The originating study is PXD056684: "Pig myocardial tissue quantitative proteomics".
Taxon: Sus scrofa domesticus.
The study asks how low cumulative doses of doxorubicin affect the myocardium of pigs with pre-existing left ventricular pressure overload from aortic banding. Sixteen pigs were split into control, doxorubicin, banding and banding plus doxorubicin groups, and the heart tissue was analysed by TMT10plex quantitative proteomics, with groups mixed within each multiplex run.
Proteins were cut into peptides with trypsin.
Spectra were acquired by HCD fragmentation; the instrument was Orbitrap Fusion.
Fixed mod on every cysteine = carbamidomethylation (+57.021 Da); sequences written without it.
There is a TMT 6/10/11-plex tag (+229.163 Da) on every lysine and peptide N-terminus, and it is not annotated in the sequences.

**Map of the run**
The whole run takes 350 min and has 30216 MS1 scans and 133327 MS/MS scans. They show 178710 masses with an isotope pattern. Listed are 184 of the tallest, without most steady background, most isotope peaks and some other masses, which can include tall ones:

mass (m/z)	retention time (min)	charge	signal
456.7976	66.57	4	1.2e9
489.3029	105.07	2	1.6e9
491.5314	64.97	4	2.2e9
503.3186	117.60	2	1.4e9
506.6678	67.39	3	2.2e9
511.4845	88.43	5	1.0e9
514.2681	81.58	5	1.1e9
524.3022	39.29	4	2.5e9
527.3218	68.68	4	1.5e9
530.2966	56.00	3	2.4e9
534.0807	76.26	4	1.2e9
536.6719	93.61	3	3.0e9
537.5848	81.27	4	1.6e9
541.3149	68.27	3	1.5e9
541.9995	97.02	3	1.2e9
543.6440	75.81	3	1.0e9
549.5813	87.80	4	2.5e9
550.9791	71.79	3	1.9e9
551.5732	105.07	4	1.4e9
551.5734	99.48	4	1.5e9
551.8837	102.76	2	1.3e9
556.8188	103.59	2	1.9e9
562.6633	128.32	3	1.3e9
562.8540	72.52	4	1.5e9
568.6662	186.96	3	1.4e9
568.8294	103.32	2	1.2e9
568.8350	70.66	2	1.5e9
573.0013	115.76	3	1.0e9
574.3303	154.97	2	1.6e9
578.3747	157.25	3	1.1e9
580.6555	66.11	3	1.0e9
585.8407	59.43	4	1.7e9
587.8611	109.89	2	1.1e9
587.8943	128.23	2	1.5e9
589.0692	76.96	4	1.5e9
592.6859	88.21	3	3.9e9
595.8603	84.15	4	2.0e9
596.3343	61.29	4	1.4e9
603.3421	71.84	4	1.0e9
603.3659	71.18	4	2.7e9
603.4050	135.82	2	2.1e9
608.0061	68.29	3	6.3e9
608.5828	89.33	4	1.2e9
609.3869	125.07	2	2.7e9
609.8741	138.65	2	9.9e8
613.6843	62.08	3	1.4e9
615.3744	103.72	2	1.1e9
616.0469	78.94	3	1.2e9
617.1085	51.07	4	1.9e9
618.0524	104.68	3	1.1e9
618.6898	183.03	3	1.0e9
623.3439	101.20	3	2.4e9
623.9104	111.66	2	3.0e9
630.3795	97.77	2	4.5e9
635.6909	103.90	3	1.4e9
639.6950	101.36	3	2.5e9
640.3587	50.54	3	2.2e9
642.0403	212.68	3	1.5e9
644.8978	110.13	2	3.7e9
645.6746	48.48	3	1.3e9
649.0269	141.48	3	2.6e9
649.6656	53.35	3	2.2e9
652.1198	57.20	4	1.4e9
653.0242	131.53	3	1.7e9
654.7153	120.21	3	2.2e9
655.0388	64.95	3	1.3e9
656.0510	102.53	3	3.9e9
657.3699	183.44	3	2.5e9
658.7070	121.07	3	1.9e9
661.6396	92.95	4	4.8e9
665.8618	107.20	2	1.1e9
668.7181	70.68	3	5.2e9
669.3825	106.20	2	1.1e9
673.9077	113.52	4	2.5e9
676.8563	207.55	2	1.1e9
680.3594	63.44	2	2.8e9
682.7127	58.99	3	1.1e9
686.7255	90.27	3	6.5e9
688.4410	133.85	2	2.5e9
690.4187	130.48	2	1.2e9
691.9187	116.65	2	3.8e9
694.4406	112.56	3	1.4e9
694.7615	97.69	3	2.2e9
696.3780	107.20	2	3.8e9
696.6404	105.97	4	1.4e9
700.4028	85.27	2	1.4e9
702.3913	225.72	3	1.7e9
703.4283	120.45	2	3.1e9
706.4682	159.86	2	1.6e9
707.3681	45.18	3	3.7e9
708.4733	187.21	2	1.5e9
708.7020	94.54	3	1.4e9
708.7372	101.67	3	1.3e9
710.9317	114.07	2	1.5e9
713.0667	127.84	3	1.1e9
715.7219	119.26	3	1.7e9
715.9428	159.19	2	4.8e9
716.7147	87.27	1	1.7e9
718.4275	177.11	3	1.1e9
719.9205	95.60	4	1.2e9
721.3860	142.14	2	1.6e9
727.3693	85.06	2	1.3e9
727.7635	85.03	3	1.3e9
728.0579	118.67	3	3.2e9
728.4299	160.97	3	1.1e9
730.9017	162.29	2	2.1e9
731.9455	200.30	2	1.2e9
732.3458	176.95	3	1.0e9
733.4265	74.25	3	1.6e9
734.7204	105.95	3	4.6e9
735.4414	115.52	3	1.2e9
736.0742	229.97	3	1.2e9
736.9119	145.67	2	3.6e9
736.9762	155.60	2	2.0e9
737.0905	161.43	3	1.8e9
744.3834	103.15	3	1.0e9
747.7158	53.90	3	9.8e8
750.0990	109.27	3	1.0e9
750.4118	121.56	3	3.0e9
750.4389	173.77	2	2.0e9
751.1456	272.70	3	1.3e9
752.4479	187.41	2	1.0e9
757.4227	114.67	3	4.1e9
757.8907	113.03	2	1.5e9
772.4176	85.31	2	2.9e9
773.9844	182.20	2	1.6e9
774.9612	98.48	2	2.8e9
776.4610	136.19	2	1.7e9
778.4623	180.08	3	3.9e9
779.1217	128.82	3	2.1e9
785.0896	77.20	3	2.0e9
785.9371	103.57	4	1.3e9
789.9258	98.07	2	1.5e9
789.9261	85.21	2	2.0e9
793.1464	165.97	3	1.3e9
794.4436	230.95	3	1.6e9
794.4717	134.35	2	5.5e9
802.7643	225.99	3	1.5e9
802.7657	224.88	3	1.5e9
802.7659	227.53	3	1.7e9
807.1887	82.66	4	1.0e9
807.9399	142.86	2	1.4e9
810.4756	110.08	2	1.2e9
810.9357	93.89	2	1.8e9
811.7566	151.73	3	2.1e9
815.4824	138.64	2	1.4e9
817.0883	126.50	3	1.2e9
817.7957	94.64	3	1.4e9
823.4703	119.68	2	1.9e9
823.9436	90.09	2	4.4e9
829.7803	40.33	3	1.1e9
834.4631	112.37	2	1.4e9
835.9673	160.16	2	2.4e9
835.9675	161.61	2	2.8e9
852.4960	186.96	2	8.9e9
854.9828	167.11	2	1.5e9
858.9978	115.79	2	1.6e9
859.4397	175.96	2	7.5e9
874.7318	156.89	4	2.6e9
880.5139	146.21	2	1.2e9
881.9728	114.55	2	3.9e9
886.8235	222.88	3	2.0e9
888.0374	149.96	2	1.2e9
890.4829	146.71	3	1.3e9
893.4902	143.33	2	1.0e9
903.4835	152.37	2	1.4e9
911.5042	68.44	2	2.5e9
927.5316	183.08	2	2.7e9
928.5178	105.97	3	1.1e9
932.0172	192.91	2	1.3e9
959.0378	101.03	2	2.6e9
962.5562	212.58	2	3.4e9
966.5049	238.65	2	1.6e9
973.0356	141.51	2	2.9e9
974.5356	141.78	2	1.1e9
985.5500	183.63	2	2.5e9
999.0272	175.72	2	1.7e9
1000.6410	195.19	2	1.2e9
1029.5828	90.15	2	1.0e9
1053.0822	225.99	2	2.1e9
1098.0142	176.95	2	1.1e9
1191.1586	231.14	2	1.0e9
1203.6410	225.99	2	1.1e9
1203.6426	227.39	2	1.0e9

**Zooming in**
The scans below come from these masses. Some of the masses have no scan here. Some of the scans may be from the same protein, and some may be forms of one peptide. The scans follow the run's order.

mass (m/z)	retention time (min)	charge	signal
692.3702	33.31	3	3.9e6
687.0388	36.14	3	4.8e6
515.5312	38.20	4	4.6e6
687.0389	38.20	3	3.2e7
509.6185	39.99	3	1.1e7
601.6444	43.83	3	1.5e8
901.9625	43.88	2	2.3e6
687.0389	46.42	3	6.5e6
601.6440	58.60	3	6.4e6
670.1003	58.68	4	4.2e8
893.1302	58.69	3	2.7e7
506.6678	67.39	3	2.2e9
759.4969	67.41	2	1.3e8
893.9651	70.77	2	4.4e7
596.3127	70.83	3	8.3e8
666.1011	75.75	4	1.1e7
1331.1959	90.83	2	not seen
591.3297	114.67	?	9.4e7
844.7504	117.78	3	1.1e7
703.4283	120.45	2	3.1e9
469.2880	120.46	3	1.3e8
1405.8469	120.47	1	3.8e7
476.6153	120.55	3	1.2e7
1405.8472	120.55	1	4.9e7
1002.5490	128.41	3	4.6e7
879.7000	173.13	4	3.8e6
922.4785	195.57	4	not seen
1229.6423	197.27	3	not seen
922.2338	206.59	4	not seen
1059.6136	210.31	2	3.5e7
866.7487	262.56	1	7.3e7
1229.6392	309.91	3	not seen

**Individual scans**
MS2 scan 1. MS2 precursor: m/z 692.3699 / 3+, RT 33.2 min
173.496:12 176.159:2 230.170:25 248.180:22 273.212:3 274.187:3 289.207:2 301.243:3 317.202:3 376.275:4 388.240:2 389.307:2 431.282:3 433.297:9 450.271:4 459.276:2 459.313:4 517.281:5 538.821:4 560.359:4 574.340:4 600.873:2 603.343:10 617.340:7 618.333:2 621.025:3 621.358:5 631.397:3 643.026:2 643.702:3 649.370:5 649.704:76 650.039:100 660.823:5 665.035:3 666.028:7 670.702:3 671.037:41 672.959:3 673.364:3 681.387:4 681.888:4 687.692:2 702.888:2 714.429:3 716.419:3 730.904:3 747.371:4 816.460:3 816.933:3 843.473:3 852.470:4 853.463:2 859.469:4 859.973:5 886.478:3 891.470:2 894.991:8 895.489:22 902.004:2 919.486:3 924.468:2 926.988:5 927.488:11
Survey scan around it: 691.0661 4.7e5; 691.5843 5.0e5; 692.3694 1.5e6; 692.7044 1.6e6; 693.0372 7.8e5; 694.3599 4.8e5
Labelled peaks: 376.275 y1; 317.202 b1; 388.240 b2; 517.281 b3; 618.333 b4; 747.371 b5; 617.340 b7 2+; 459.313 y2-CH4SO; 560.359 y3-CH4SO; 631.397 y4-CH4SO; 289.207 a1; 671.037 precursor-CH4SO 3+; 230.170 cleaved tag
Peptide: SAETEKEM(ox)ATM(ox)K
Conf.: good
From: Myosin-7 (MYH7, P79293)

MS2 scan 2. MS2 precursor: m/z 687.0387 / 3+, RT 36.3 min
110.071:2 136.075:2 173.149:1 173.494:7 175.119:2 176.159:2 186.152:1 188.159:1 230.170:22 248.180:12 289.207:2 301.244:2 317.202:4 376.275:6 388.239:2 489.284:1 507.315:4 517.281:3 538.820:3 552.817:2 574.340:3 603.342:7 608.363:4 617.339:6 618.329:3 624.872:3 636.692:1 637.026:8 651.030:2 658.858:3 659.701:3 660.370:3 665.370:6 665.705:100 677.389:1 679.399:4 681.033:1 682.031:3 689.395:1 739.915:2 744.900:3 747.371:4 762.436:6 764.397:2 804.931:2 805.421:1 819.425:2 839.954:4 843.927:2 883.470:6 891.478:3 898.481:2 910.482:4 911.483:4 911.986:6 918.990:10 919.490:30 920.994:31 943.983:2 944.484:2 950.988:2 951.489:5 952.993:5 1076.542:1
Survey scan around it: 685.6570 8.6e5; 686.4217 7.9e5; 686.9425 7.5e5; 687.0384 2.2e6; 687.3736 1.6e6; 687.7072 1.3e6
Against scan 1, the neutral mass is about 15.99 Da lighter. Shared peaks include that scan's b1, b2, b3, b4, b5, b7 2+ and y1.
Labelled peaks: 376.275 y1; 507.315 y2; 608.363 y3; 679.399 y4; 317.202 b1; 388.239 b2; 517.281 b3; 618.329 b4; 747.371 b5; 552.817 b6 2+; 617.339 b7 2+; 762.436 y5-CH4SO; 891.478 y6-CH4SO; 289.207 a1; 489.284 a3; 665.705 precursor-CH4SO 3+; 681.033 precursor-H2O 3+; 230.170 cleaved tag
Peptide: SAETEKEM(ox)ATMK
Conf.: good
From: Myosin-7 (MYH7, P79293)

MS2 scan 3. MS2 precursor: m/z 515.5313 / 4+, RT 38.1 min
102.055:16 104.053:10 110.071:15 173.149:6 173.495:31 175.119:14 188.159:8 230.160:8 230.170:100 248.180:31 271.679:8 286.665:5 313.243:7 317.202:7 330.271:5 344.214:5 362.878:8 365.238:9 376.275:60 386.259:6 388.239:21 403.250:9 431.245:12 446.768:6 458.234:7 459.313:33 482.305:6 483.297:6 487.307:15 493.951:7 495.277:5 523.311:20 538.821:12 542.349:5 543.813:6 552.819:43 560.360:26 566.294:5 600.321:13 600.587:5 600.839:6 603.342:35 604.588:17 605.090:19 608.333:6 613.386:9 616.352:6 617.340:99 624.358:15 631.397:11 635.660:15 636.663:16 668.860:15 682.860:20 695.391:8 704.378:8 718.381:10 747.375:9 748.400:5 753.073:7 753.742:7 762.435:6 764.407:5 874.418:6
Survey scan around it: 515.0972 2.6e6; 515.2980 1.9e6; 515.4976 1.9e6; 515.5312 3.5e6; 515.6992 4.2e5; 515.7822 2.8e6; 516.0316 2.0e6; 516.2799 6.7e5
Same neutral mass as scan 2, at another charge, but 2 min later. A modification may sit on another residue here, which would move the fragments between the two sites. Recurring here: that scan's b1, b2, b5, b6 2+, b7 2+ and y1.
Labelled peaks: 376.275 y1; 523.311 y2; 624.358 y3; 695.391 y4; 317.202 b1; 388.239 b2; 747.375 b5; 552.819 b6 2+; 617.340 b7 2+; 682.860 b8 2+; 718.381 b9 2+; 459.313 y2-CH4SO; 560.360 y3-CH4SO; 631.397 y4-CH4SO; 762.435 y5-CH4SO; 600.321 b4-H2O; 543.813 b6-H2O 2+; 608.333 b7-H2O 2+; 616.352 int. EKE; 102.055 Imm-E; 104.053 Imm-M; 230.170 cleaved tag
Peptide: SAETEKEMATM(ox)K
Conf.: firm
From: Myosin-7 (MYH7, P79293)

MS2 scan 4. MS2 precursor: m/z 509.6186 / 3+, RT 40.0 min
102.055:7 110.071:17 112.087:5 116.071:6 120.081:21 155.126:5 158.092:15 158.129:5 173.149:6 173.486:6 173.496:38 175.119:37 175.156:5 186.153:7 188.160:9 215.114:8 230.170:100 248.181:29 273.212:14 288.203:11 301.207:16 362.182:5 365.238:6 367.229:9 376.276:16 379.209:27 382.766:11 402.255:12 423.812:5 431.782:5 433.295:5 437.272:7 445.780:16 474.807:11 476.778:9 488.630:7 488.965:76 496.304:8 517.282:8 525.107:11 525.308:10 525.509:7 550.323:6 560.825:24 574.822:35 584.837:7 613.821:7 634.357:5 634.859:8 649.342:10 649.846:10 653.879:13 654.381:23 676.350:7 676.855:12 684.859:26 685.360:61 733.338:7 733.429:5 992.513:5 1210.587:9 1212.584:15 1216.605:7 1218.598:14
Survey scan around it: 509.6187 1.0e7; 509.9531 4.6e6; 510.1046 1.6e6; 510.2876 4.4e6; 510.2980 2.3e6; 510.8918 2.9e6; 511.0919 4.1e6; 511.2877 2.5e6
Labelled peaks: 175.119 y1; 379.209 y3; 613.821 y8 2+; 301.207 b1; 402.255 b2; 445.780 b4 2+; 574.822 b6 2+; 158.092 y1-NH3; 215.114 y2-NH3; 362.182 y3-NH3; 273.212 a1; 102.055 Imm-E; 112.087 Imm-R-NH3; 120.081 Imm-F; 230.170 cleaved tag
Peptide: ATMKEEFGR
Conf.: firm
From: Myosin-7 (MYH7, P79293)

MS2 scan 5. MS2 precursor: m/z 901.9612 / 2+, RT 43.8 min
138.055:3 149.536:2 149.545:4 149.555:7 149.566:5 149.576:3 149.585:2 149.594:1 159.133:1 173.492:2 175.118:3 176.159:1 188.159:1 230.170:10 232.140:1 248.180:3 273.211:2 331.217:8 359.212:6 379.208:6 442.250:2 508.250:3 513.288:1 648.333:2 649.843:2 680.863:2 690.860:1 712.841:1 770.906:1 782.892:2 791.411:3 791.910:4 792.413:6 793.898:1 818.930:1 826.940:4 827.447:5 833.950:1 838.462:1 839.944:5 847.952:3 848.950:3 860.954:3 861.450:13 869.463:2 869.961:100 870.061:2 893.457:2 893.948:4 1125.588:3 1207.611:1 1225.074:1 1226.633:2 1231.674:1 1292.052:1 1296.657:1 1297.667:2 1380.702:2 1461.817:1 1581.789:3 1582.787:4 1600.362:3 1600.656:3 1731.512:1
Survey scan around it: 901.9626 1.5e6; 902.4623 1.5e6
Labelled peaks: 175.118 y1; 232.140 y2; 379.208 y3; 508.250 y4; 1125.588 y7; 1226.633 y8; 1297.667 y9; 359.212 b1; 648.333 b7 2+; 1380.702 y10-CH4SO; 442.250 b2-CH4SO; 513.288 b3-CH4SO; 1231.674 b7-CH4SO; 331.217 a1; 869.961 precursor-CH4SO 2+; 230.170 cleaved tag
Peptide: EM(ox)ATMKEEFGR
Conf.: good
From: Myosin-7 (MYH7, P79293)

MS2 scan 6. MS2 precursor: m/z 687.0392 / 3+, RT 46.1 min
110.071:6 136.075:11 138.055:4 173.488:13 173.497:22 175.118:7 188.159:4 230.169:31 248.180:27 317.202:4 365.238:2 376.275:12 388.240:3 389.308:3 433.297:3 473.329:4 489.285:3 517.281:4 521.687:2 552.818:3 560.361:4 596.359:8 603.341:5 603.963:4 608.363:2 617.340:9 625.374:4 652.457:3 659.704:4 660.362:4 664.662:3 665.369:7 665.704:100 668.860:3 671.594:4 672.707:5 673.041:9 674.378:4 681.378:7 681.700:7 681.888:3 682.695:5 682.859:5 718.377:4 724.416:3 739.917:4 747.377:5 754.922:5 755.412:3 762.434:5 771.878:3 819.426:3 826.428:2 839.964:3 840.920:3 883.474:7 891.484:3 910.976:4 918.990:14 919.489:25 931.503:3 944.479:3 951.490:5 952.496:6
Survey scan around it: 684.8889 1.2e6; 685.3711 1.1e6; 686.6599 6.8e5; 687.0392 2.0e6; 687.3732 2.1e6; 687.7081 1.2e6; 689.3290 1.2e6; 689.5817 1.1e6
Same neutral mass as scan 3, in a different charge state, but 8 min later. Shared peaks include that scan's b1, b2, b5, b6 2+, b7 2+, b8 2+, b9 2+ and y1.
Labelled peaks: 376.275 y1; 826.428 y5; 317.202 b1; 388.240 b2; 517.281 b3; 747.377 b5; 552.818 b6 2+; 617.340 b7 2+; 682.859 b8 2+; 718.377 b9 2+; 560.361 y3-CH4SO; 762.434 y5-CH4SO; 891.484 y6-CH4SO; 489.285 a3; 665.704 precursor-CH4SO 3+; 230.169 cleaved tag
Peptide: SAETEKEMATM(ox)K
Conf.: tentative
Other possibilities: SAETEKEM(ox)ATMK - speculative
From: Myosin-7 (MYH7, P79293)

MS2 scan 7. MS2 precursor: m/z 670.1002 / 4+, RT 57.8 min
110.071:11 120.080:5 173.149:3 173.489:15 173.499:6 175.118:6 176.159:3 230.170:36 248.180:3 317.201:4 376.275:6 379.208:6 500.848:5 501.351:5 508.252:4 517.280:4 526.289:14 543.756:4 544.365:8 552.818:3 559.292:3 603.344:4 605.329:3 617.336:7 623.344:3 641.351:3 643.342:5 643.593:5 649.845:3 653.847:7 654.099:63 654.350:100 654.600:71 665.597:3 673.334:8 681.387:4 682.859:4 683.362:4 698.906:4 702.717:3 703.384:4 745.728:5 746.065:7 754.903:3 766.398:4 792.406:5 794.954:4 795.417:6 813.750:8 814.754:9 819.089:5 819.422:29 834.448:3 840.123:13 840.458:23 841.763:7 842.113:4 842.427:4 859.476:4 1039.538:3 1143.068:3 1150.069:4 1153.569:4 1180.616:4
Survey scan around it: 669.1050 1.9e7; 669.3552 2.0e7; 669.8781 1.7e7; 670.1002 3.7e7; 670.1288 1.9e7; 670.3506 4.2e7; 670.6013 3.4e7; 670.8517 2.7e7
Compared with scan 1, the neutral mass is about 602.28 Da heavier. Shared peaks include that scan's b1, b3 and b7 2+.
Labelled peaks: 175.118 y1; 379.208 y3; 508.252 y4; 317.201 b1; 517.280 b3; 552.818 b6 2+; 617.336 b7 2+; 682.859 b8 2+; 842.427 b11 2+; 654.099 precursor-CH4SO 4+; 665.597 precursor-H2O 4+; 120.080 Imm-F; 230.170 cleaved tag; 654.350 precursor-CH4SO 4+ iso1; 654.600 precursor-CH4SO 4+ iso2; 683.362 b8 2+ iso1
Peptide: SAETEKEMATM(ox)KEEFGR
Conf.: fair
Other possibilities: SAETEKEM(ox)ATMKEEFGR - speculative
From: Myosin-7 (MYH7, P79293)

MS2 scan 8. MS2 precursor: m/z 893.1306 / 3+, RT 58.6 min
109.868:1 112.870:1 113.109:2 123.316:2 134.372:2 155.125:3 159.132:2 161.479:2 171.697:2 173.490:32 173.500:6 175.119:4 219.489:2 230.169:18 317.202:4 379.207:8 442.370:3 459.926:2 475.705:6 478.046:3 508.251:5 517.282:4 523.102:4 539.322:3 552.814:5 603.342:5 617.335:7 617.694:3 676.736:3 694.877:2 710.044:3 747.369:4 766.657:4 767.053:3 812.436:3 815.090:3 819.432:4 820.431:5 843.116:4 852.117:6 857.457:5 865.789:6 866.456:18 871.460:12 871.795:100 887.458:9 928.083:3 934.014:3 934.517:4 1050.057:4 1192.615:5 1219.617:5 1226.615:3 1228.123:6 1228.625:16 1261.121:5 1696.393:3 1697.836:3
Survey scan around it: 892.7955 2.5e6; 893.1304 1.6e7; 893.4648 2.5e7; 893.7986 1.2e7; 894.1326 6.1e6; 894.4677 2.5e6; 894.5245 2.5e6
Labelled peaks: 175.119 y1; 379.207 y3; 508.251 y4; 317.202 b1; 517.282 b3; 747.369 b5; 552.814 b6 2+; 617.335 b7 2+; 871.795 precursor-CH4SO 3+; 887.458 precursor-NH3 3+; 230.169 cleaved tag
Peptide: SAETEKEMATM(ox)KEEFGR
Conf.: tentative
Other possibilities: SAETEKEM(ox)ATMKEEFGR - tentative
From: Myosin-7 (MYH7, P79293)

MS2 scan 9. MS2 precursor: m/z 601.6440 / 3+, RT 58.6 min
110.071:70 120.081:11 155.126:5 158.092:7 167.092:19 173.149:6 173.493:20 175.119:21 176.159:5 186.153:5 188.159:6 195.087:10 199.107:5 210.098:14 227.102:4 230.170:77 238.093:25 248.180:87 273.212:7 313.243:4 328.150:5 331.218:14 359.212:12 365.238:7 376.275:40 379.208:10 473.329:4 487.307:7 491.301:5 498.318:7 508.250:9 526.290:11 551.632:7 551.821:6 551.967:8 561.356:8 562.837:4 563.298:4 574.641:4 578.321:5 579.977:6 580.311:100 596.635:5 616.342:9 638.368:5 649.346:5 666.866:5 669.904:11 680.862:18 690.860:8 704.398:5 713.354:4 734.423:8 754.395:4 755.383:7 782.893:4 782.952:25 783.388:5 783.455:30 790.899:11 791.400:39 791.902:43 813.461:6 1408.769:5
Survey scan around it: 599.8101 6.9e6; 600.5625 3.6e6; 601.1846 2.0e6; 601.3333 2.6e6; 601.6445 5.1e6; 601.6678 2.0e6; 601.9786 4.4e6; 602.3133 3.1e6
Same neutral mass as scan 5, in a different charge state, but 15 min later. The peaks in common include scan 5's b1, y1, y3 and y4.
Labelled peaks: 175.119 y1; 379.208 y3; 508.250 y4; 563.298 y7 2+; 649.346 y9 2+; 359.212 b1; 158.092 y1-NH3; 331.218 a1; 580.311 precursor-CH4SO 3+; 120.081 Imm-F; 230.170 cleaved tag
Peptide: EM(ox)ATMKEEFGR
Conf.: good
From: Myosin-7 (MYH7, P79293)

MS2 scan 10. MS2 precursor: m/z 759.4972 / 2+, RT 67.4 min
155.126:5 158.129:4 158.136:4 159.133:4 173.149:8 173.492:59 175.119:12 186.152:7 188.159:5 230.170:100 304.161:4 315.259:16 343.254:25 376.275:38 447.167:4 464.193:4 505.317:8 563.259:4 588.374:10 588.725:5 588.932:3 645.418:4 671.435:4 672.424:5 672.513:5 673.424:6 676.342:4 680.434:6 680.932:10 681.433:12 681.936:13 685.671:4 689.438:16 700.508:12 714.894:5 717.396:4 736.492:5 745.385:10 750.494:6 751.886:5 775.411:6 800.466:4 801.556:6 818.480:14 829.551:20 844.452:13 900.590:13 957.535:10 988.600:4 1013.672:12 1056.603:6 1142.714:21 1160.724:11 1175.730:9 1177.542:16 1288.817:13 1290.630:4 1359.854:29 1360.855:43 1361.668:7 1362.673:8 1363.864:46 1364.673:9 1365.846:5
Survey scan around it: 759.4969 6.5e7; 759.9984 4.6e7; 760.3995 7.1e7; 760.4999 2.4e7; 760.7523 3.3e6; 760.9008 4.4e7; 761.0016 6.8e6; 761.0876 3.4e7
Labelled peaks: 376.275 y1; 505.317 y2; 689.438 y4; 818.480 y5; 1175.730 y6; 588.374 y6 2+; 343.254 b1; 700.508 b2; 829.551 b3; 900.590 b4; 1013.672 b5; 1142.714 b6; 800.466 y5-H2O; 315.259 a1; 672.513 a2; 801.556 a3; 750.494 precursor-H2O 2+; 230.170 cleaved tag
Peptide: LKEALEK
Conf.: good
From: Myosin-7 (MYH7, P79293)
Looks chimeric with: ICNQVLVCER/2 at m/z 760.40, with 175.119 y1; 304.161 y2; 464.193 y3; 563.259 y4; 676.342 y5; 745.385 b4; 775.411 y6; 844.452 b5; 957.535 b6; 1056.603 b7; 1177.542 y9

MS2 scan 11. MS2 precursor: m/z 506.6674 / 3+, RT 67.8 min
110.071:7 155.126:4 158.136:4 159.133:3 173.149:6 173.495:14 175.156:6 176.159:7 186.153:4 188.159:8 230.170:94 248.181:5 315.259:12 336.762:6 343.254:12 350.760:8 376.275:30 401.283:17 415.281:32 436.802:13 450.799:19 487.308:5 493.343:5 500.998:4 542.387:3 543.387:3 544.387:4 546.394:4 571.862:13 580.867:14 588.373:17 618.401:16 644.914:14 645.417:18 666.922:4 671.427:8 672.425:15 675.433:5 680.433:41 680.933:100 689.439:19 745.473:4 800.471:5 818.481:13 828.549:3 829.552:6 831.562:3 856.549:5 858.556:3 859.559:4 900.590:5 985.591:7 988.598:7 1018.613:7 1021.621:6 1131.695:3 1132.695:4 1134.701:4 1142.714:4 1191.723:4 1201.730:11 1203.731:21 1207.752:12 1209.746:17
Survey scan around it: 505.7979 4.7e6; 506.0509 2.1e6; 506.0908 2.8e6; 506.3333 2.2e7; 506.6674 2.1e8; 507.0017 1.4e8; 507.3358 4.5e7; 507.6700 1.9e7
The same neutral mass as scan 10, at another charge and at about the same time. Shared peaks include that scan's b1, b3, b4, b6, y1, y4, y5 and y6 2+.
Labelled peaks: 376.275 y1; 618.401 y3; 689.439 y4; 818.481 y5; 588.373 y6 2+; 343.254 b1; 350.760 b2 2+; 829.552 b3; 415.281 b3 2+; 900.590 b4; 450.799 b4 2+; 1142.714 b6; 571.862 b6 2+; 487.308 y2-H2O; 671.427 y4-H2O; 800.471 y5-H2O; 315.259 a1; 230.170 cleaved tag
Peptide: LKEALEK
Conf.: good
From: Myosin-7 (MYH7, P79293)

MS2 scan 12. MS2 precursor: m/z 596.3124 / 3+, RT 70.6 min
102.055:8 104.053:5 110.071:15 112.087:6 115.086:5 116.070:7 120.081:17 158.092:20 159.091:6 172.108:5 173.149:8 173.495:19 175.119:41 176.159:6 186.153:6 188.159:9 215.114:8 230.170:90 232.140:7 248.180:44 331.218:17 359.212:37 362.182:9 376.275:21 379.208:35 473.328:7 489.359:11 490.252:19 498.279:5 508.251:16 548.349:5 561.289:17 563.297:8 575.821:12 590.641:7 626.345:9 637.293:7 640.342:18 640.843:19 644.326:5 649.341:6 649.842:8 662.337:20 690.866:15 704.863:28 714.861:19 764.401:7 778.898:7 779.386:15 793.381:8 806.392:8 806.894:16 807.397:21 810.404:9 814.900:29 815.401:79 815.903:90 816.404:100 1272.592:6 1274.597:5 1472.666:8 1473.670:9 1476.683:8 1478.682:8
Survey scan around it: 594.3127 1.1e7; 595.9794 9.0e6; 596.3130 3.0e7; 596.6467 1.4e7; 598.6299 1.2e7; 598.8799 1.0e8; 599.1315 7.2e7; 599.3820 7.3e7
Against scan 5, this peptide measures about 15.99 Da lighter. Recurring here: scan 5's b1, y1, y2, y3 and y4. Moved by the same mass, divided by the ion's charge: that scan's b7 2+ to 640.342.
Labelled peaks: 175.119 y1; 232.140 y2; 379.208 y3; 508.251 y4; 637.293 y5; 563.297 y7 2+; 649.341 y9 2+; 714.861 y10 2+; 359.212 b1; 490.252 b2; 561.289 b3; 662.337 b4; 793.381 b5; 575.821 b6 2+; 640.342 b7 2+; 704.863 b8 2+; 158.092 y1-NH3; 215.114 y2-NH3; 362.182 y3-NH3; 644.326 b4-H2O; 331.218 a1; 590.641 precursor-NH3 3+; 102.055 Imm-E; 104.053 Imm-M; 112.087 Imm-R-NH3; 120.081 Imm-F; 230.170 cleaved tag; 640.843 b7 2+ iso1; 649.842 y9 2+ iso1
Peptide: EMATMKEEFGR
Conf.: firm
From: Myosin-7 (MYH7, P79293)

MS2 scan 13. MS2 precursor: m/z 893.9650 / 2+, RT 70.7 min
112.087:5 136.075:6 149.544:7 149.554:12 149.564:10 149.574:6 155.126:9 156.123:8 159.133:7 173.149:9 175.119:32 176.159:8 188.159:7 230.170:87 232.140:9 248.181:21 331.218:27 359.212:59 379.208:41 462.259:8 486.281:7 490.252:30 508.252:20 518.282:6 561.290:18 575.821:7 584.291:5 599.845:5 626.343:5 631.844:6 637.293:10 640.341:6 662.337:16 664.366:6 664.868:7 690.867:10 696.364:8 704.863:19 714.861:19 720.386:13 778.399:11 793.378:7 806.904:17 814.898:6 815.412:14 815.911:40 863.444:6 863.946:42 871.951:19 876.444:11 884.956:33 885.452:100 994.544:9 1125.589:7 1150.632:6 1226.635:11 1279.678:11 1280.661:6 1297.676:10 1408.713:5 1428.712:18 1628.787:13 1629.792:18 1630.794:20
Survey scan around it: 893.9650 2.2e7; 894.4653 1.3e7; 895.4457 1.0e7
The same neutral mass as scan 12, at another charge and at about the same time. The peaks in common include that scan's b7 2+, b8 2+, y1, y2, y3, y4, y5 and y10 2+.
Labelled peaks: 175.119 y1; 232.140 y2; 379.208 y3; 508.252 y4; 637.293 y5; 994.544 y6; 1125.589 y7; 1226.635 y8; 1297.676 y9; 1428.712 y10; 714.861 y10 2+; 359.212 b1; 490.252 b2; 561.290 b3; 662.337 b4; 793.378 b5; 1150.632 b6; 575.821 b6 2+; 1279.678 b7; 640.341 b7 2+; 1408.713 b8; 704.863 b8 2+; 778.399 b9 2+; 806.904 b10 2+; 331.218 a1; 462.259 a2; 884.956 precursor-H2O 2+; 885.452 precursor-NH3 2+; 112.087 Imm-R-NH3; 230.170 cleaved tag
Peptide: EMATMKEEFGR
Conf.: firm
From: Myosin-7 (MYH7, P79293)

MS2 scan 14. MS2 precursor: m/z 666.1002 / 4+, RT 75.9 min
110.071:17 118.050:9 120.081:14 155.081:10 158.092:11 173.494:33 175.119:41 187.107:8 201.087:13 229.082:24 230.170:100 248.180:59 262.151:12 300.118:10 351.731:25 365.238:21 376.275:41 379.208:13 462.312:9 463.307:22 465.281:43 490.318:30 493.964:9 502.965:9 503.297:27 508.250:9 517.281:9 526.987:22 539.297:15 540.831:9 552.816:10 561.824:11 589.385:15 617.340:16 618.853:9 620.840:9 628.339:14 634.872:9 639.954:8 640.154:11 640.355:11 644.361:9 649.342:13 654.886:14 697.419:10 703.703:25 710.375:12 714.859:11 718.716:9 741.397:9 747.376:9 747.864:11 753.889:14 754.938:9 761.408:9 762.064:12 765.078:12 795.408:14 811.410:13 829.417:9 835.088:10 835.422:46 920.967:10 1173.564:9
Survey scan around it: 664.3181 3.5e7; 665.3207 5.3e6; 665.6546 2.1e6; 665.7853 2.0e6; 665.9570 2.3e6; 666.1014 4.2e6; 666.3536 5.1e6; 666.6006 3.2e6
Compared with scan 13, this peptide measures about 874.46 Da heavier. Shared peaks include that scan's y1, y3, y4 and y10 2+.
Labelled peaks: 175.119 y1; 379.208 y3; 508.250 y4; 649.342 y9 2+; 714.859 y10 2+; 517.281 b3; 747.376 b5; 552.816 b6 2+; 617.340 b7 2+; 718.716 b13 3+; 158.092 y1-NH3; 120.081 Imm-F; 230.170 cleaved tag
Peptide: SAETEKEMATMKEEFGR
Conf.: good
From: Myosin-7 (MYH7, P79293)

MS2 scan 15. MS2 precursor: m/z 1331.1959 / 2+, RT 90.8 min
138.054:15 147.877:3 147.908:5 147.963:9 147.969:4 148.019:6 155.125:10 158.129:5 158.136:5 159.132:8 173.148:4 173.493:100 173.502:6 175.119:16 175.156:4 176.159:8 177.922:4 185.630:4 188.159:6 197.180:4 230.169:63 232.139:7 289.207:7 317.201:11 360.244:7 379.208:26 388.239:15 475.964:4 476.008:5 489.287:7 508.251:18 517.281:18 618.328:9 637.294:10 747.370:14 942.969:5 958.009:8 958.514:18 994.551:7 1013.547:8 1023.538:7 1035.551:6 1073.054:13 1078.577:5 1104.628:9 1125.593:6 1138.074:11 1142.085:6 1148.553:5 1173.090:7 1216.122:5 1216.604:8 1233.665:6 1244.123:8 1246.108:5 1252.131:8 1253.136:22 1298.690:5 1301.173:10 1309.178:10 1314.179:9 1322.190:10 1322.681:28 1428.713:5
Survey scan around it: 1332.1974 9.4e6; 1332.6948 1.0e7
The same neutral mass as scan 14, in a different charge state, but 15 min later. Shared peaks include that scan's b3, b5, y1, y3 and y4.
Labelled peaks: 175.119 y1; 232.139 y2; 379.208 y3; 508.251 y4; 637.294 y5; 994.551 y6; 1125.593 y7; 1428.713 y10; 958.009 y12 2+; 1073.054 y14 2+; 1173.090 y16 2+; 317.201 b1; 388.239 b2; 517.281 b3; 618.328 b4; 747.370 b5; 1104.628 b6; 1233.665 b7; 1142.085 b14 2+; 289.207 a1; 360.244 a2; 489.287 a3; 1322.190 precursor-H2O 2+; 1322.681 precursor-NH3 2+; 230.169 cleaved tag; 958.514 y12 2+ iso1
Peptide: SAETEKEMATMKEEFGR
Conf.: firm
From: Myosin-7 (MYH7, P79293)

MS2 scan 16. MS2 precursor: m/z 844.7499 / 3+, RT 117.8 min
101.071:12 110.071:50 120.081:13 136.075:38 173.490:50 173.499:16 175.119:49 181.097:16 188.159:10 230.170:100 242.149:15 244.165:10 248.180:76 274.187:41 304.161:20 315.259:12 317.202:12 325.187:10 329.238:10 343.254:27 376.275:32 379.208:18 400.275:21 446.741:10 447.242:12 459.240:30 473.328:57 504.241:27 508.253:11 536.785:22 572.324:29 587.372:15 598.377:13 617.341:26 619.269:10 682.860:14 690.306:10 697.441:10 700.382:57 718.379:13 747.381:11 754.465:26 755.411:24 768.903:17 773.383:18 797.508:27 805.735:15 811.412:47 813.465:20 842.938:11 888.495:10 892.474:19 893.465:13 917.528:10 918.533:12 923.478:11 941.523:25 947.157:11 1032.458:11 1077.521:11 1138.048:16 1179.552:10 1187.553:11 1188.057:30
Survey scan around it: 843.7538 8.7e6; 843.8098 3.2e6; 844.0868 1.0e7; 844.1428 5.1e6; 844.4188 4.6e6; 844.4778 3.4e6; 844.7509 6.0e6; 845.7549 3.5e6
Labelled peaks: no ion series assigned
Peptide: unassigned

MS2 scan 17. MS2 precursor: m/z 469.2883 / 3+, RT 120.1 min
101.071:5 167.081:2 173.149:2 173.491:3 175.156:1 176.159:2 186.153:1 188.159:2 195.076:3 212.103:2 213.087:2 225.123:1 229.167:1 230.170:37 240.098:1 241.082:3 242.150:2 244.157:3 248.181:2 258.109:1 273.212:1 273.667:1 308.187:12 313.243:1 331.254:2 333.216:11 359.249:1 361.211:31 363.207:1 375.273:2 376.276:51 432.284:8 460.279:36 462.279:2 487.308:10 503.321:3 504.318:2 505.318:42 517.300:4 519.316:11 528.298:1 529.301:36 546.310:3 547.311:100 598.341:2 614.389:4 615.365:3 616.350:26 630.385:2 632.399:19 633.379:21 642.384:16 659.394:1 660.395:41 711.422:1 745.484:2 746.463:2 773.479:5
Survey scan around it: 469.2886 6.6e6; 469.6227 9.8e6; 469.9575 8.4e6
Labelled peaks: 376.276 y1; 505.318 y2; 633.379 y3; 746.463 y4; 361.211 b1; 460.279 b2; 547.311 b3; 660.395 b4; 773.479 b5; 359.249 y1-NH3; 487.308 y2-H2O; 244.157 y2-H2O 2+; 615.365 y3-H2O; 616.350 y3-NH3; 308.187 y3-H2O 2+; 529.301 b3-H2O; 642.384 b4-H2O; 333.216 a1; 432.284 a2; 519.316 a3; 632.399 a4; 745.484 a5; 240.098 int. QE-H2O; 242.150 int. LQ; 258.109 int. QE; 101.071 Imm-Q; 230.170 cleaved tag
Peptide: MVSLLQEK
Conf.: firm
From: Myosin-7 (MYH7, P79293)

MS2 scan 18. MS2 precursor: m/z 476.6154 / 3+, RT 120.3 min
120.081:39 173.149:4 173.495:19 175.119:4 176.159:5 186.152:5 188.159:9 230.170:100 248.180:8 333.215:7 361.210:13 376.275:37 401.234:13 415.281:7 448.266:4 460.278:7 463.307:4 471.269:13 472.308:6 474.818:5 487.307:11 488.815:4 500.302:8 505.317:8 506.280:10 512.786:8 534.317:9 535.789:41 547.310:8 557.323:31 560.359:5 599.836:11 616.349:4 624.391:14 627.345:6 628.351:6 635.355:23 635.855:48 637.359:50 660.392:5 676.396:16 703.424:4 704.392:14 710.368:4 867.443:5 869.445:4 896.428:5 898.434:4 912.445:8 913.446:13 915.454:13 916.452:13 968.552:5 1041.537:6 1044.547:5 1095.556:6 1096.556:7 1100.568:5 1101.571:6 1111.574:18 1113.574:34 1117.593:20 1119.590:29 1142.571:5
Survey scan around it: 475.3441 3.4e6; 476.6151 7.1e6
Labelled peaks: 376.275 y1; 968.552 y6; 534.317 y7 2+; 361.210 b1; 460.278 b2; 547.310 b3; 660.392 b4; 333.215 a1; 230.170 cleaved tag
Peptide: MVSLLQEK, carrying a sodium ion in place of a proton (+21.982 Da) at an undetermined site
Conf.: tentative
From: Myosin-7 (MYH7, P79293), if the peptide is right

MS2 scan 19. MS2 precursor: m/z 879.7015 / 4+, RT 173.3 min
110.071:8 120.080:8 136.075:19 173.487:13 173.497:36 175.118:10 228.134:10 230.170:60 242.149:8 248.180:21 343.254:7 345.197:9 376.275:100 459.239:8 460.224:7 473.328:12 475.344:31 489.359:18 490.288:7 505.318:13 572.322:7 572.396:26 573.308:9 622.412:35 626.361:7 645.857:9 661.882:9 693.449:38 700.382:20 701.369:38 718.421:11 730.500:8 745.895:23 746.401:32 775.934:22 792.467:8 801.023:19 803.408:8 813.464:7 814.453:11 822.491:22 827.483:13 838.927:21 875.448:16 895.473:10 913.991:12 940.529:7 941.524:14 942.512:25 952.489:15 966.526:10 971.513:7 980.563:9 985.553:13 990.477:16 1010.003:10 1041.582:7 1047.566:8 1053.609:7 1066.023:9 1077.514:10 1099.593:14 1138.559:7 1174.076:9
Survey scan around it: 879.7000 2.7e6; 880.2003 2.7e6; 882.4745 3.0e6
Labelled peaks: 376.275 y1; 489.359 y2; 730.500 y4; 645.857 y8 2+; 745.895 y10 2+; 803.408 y11 2+; 838.927 y12 2+; 895.473 y13 2+; 952.489 y14 2+; 1010.003 y15 2+; 1138.559 y17 2+; 1174.076 y18 2+; 345.197 b1; 460.224 b2; 573.308 b3; 701.369 b4; 814.453 b5; 942.512 b6; 1041.582 b7; 572.322 y7-H2O 2+; 875.448 precursor-NH3 4+; 230.170 cleaved tag; 746.401 y10 2+ iso1
Peptide: N(deam)DLQLQVQAEQDNLADAEERCDQLIK
Conf.: good
Other possibilities: NDLQLQVQAEQDNLADAEERCDQLIK picked at isotope +1 - speculative
From: Myosin-7 (MYH7, P79293)

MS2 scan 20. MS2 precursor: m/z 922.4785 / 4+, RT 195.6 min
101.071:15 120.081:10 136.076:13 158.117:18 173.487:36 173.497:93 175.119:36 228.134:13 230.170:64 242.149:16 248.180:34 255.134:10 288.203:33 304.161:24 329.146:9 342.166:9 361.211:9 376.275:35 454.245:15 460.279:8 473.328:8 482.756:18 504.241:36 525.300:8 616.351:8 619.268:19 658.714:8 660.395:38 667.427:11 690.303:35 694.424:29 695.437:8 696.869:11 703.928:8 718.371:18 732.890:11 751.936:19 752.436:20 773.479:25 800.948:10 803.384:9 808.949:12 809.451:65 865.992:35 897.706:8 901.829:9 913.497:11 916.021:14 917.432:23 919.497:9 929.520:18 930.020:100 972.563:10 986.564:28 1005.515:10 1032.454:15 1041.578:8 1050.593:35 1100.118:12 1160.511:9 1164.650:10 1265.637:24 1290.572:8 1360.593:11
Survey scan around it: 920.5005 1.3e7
Against scan 17, the neutral mass is about 2281.04 Da heavier. Recurring here: scan 17's b1, b2, b4 and b5.
Labelled peaks: 175.119 y1; 304.161 y2; 504.241 y4; 619.268 y5; 690.303 y6; 803.384 y7; 917.432 y8; 1032.454 y9; 1160.511 y10; 1360.593 y12; 361.211 b1; 460.279 b2; 660.395 b4; 773.479 b5; 694.424 b8 2+; 751.936 b9 2+; 809.451 b10 2+; 865.992 b11 2+; 930.020 b12 2+; 986.564 b13 2+; 1050.593 b14 2+; 1100.118 b15 2+; 1041.578 b14-H2O 2+; 228.134 int. QV; 242.149 int. LQ; 329.146 int. QAE; 101.071 Imm-Q; 230.170 cleaved tag; 752.436 b9 2+ iso1
Peptide: MVSLLQEKN(deam)DLQLQVQAEQDNLADAEER
Conf.: good
From: Myosin-7 (MYH7, P79293)

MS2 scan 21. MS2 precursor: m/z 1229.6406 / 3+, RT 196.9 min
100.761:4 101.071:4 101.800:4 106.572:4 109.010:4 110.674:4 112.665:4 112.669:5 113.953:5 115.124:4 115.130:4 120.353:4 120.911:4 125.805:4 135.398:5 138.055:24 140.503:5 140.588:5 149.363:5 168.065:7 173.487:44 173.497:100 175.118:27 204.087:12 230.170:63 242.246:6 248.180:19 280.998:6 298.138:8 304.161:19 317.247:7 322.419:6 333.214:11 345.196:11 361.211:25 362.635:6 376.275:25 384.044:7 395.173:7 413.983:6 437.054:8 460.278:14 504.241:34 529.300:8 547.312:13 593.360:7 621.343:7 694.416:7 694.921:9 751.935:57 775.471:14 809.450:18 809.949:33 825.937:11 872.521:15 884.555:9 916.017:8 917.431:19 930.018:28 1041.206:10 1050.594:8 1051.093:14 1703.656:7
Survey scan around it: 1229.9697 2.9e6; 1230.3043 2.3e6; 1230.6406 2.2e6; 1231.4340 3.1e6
The same neutral mass as scan 20, in a different charge state. The peaks in common include that scan's b9 2+, b10 2+, b12 2+, b14 2+, y1, y2, y4 and y8.
Labelled peaks: 175.118 y1; 304.161 y2; 504.241 y4; 917.431 y8; 361.211 b1; 460.278 b2; 547.312 b3; 694.416 b8 2+; 751.935 b9 2+; 809.450 b10 2+; 930.018 b12 2+; 1050.594 b14 2+; 529.300 b3-H2O; 333.214 a1; 101.071 Imm-Q; 230.170 cleaved tag; 694.921 b8 2+ iso1; 809.949 b10 2+ iso1; 1051.093 b14 2+ iso1
Peptide: MVSLLQEKN(deam)DLQLQVQAEQDNLADAEER
Conf.: good
From: Myosin-7 (MYH7, P79293)

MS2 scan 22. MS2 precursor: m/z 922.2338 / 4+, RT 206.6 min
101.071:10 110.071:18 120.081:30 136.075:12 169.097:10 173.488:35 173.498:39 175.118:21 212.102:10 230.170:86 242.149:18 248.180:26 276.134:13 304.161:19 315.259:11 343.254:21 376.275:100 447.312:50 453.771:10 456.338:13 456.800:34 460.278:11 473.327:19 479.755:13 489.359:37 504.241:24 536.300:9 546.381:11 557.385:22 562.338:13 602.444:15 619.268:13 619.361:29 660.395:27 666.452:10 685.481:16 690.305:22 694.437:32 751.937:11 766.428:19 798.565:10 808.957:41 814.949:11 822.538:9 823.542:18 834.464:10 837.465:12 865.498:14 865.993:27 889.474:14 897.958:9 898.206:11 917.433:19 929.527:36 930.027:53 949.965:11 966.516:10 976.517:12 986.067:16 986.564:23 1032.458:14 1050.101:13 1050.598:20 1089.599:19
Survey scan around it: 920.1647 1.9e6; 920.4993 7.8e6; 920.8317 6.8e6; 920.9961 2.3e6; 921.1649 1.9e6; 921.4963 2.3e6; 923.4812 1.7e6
Relative to scan 20, this peptide measures about 0.98 Da lighter. Recurring here: scan 20's b4, y1, y2, y4, y5, y6, y8 and y9. Moved by the same mass, divided by the ion's charge: that scan's b10 2+ to 808.957, b11 2+ to 865.498, b12 2+ to 929.527, b13 2+ to 986.067, b14 2+ to 1050.101.
Labelled peaks: 175.118 y1; 304.161 y2; 504.241 y4; 619.268 y5; 690.305 y6; 917.433 y8; 1032.458 y9; 460.278 b2; 660.395 b4; 808.957 b10 2+; 865.498 b11 2+; 929.527 b12 2+; 986.067 b13 2+; 1050.101 b14 2+; 101.071 Imm-Q; 230.170 cleaved tag; 865.993 b11 2+ iso1; 930.027 b12 2+ iso1; 986.564 b13 2+ iso1; 1050.598 b14 2+ iso1
Peptide: MVSLLQEKNDLQLQVQAEQDNLADAEER
Conf.: firm
From: Myosin-7 (MYH7, P79293)

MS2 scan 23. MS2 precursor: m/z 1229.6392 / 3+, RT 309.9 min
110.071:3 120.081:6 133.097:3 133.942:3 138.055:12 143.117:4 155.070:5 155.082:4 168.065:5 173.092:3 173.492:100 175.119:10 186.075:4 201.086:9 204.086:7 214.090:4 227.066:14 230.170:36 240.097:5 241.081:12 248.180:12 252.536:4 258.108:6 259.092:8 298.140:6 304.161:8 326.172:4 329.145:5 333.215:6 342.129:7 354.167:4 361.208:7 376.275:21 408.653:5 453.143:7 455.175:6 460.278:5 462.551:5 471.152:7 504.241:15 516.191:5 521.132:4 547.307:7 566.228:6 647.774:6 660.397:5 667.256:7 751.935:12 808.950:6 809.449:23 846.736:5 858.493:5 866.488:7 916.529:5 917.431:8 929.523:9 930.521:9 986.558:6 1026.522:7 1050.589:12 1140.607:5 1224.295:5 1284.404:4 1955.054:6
Same precursor as scan 21, but 113 min later. The peaks in common include that scan's b3, b9 2+, b10 2+, b14 2+, y1, y2, y4 and y8.
Labelled peaks: 175.119 y1; 304.161 y2; 504.241 y4; 917.431 y8; 361.208 b1; 460.278 b2; 547.307 b3; 660.397 b4; 751.935 b9 2+; 809.449 b10 2+; 986.558 b13 2+; 1050.589 b14 2+; 333.215 a1; 258.108 int. ADA; 329.145 int. QAE; 230.170 cleaved tag
Peptide: MVSLLQEKN(deam)DLQLQVQAEQDNLADAEER
Conf.: fair
Other possibilities: MVSLLQ(deam)EKNDLQLQVQAEQDNLADAEER - speculative
From: Myosin-7 (MYH7, P79293)

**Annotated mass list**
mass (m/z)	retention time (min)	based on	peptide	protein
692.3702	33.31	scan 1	SAETEKEM(ox)ATM(ox)K	MYH7
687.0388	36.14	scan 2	SAETEKEM(ox)ATMK	MYH7
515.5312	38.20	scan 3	SAETEKEMATM(ox)K	MYH7
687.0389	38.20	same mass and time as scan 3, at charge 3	SAETEKEMATM(ox)K	MYH7
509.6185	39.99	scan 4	ATMKEEFGR	MYH7
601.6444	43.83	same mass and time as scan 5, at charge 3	EM(ox)ATMKEEFGR	MYH7
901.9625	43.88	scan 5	EM(ox)ATMKEEFGR	MYH7
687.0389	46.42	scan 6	SAETEKEMATM(ox)K (site uncertain)	MYH7
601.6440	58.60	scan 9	EM(ox)ATMKEEFGR	MYH7
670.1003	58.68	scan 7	SAETEKEMATM(ox)KEEFGR (site uncertain)	MYH7
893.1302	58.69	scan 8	SAETEKEMATM(ox)KEEFGR (site uncertain)	MYH7
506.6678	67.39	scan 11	LKEALEK	MYH7
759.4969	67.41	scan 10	LKEALEK	MYH7
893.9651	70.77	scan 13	EMATMKEEFGR	MYH7
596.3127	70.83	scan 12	EMATMKEEFGR	MYH7
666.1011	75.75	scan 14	SAETEKEMATMKEEFGR	MYH7
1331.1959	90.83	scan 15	SAETEKEMATMKEEFGR	MYH7
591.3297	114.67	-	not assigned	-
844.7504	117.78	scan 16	not assigned	-
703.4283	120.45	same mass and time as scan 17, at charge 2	MVSLLQEK	MYH7
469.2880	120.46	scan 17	MVSLLQEK	MYH7
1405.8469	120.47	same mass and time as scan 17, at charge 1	MVSLLQEK	MYH7
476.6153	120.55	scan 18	MVSLLQEK and a sodium ion in place of a proton (+21.982 Da), position not fixed by the fragments (only a guess)	MYH7, if the peptide is right
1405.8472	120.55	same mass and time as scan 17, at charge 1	MVSLLQEK	MYH7
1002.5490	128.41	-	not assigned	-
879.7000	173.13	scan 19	N(deam)DLQLQVQAEQDNLADAEERCDQLIK	MYH7
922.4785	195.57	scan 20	MVSLLQEKN(deam)DLQLQVQAEQDNLADAEER	MYH7
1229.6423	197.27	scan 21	MVSLLQEKN(deam)DLQLQVQAEQDNLADAEER	MYH7
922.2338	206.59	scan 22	MVSLLQEKNDLQLQVQAEQDNLADAEER	MYH7
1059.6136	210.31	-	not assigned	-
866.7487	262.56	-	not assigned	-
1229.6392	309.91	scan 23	MVSLLQEKN(deam)DLQLQVQAEQDNLADAEER (site uncertain)	MYH7

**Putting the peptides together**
- Scans 1, 2, 3, 4, 5, 6, 7, 8, 9, 10, 11, 12, 13, 14, 15, 17, 19, 20, 21, 22 and 23: 8 peptides of Myosin-7 (MYH7, P79293). These scans cover residues 842-865 and 877-910 of its 1935 residues. Scan 18 may belong here too.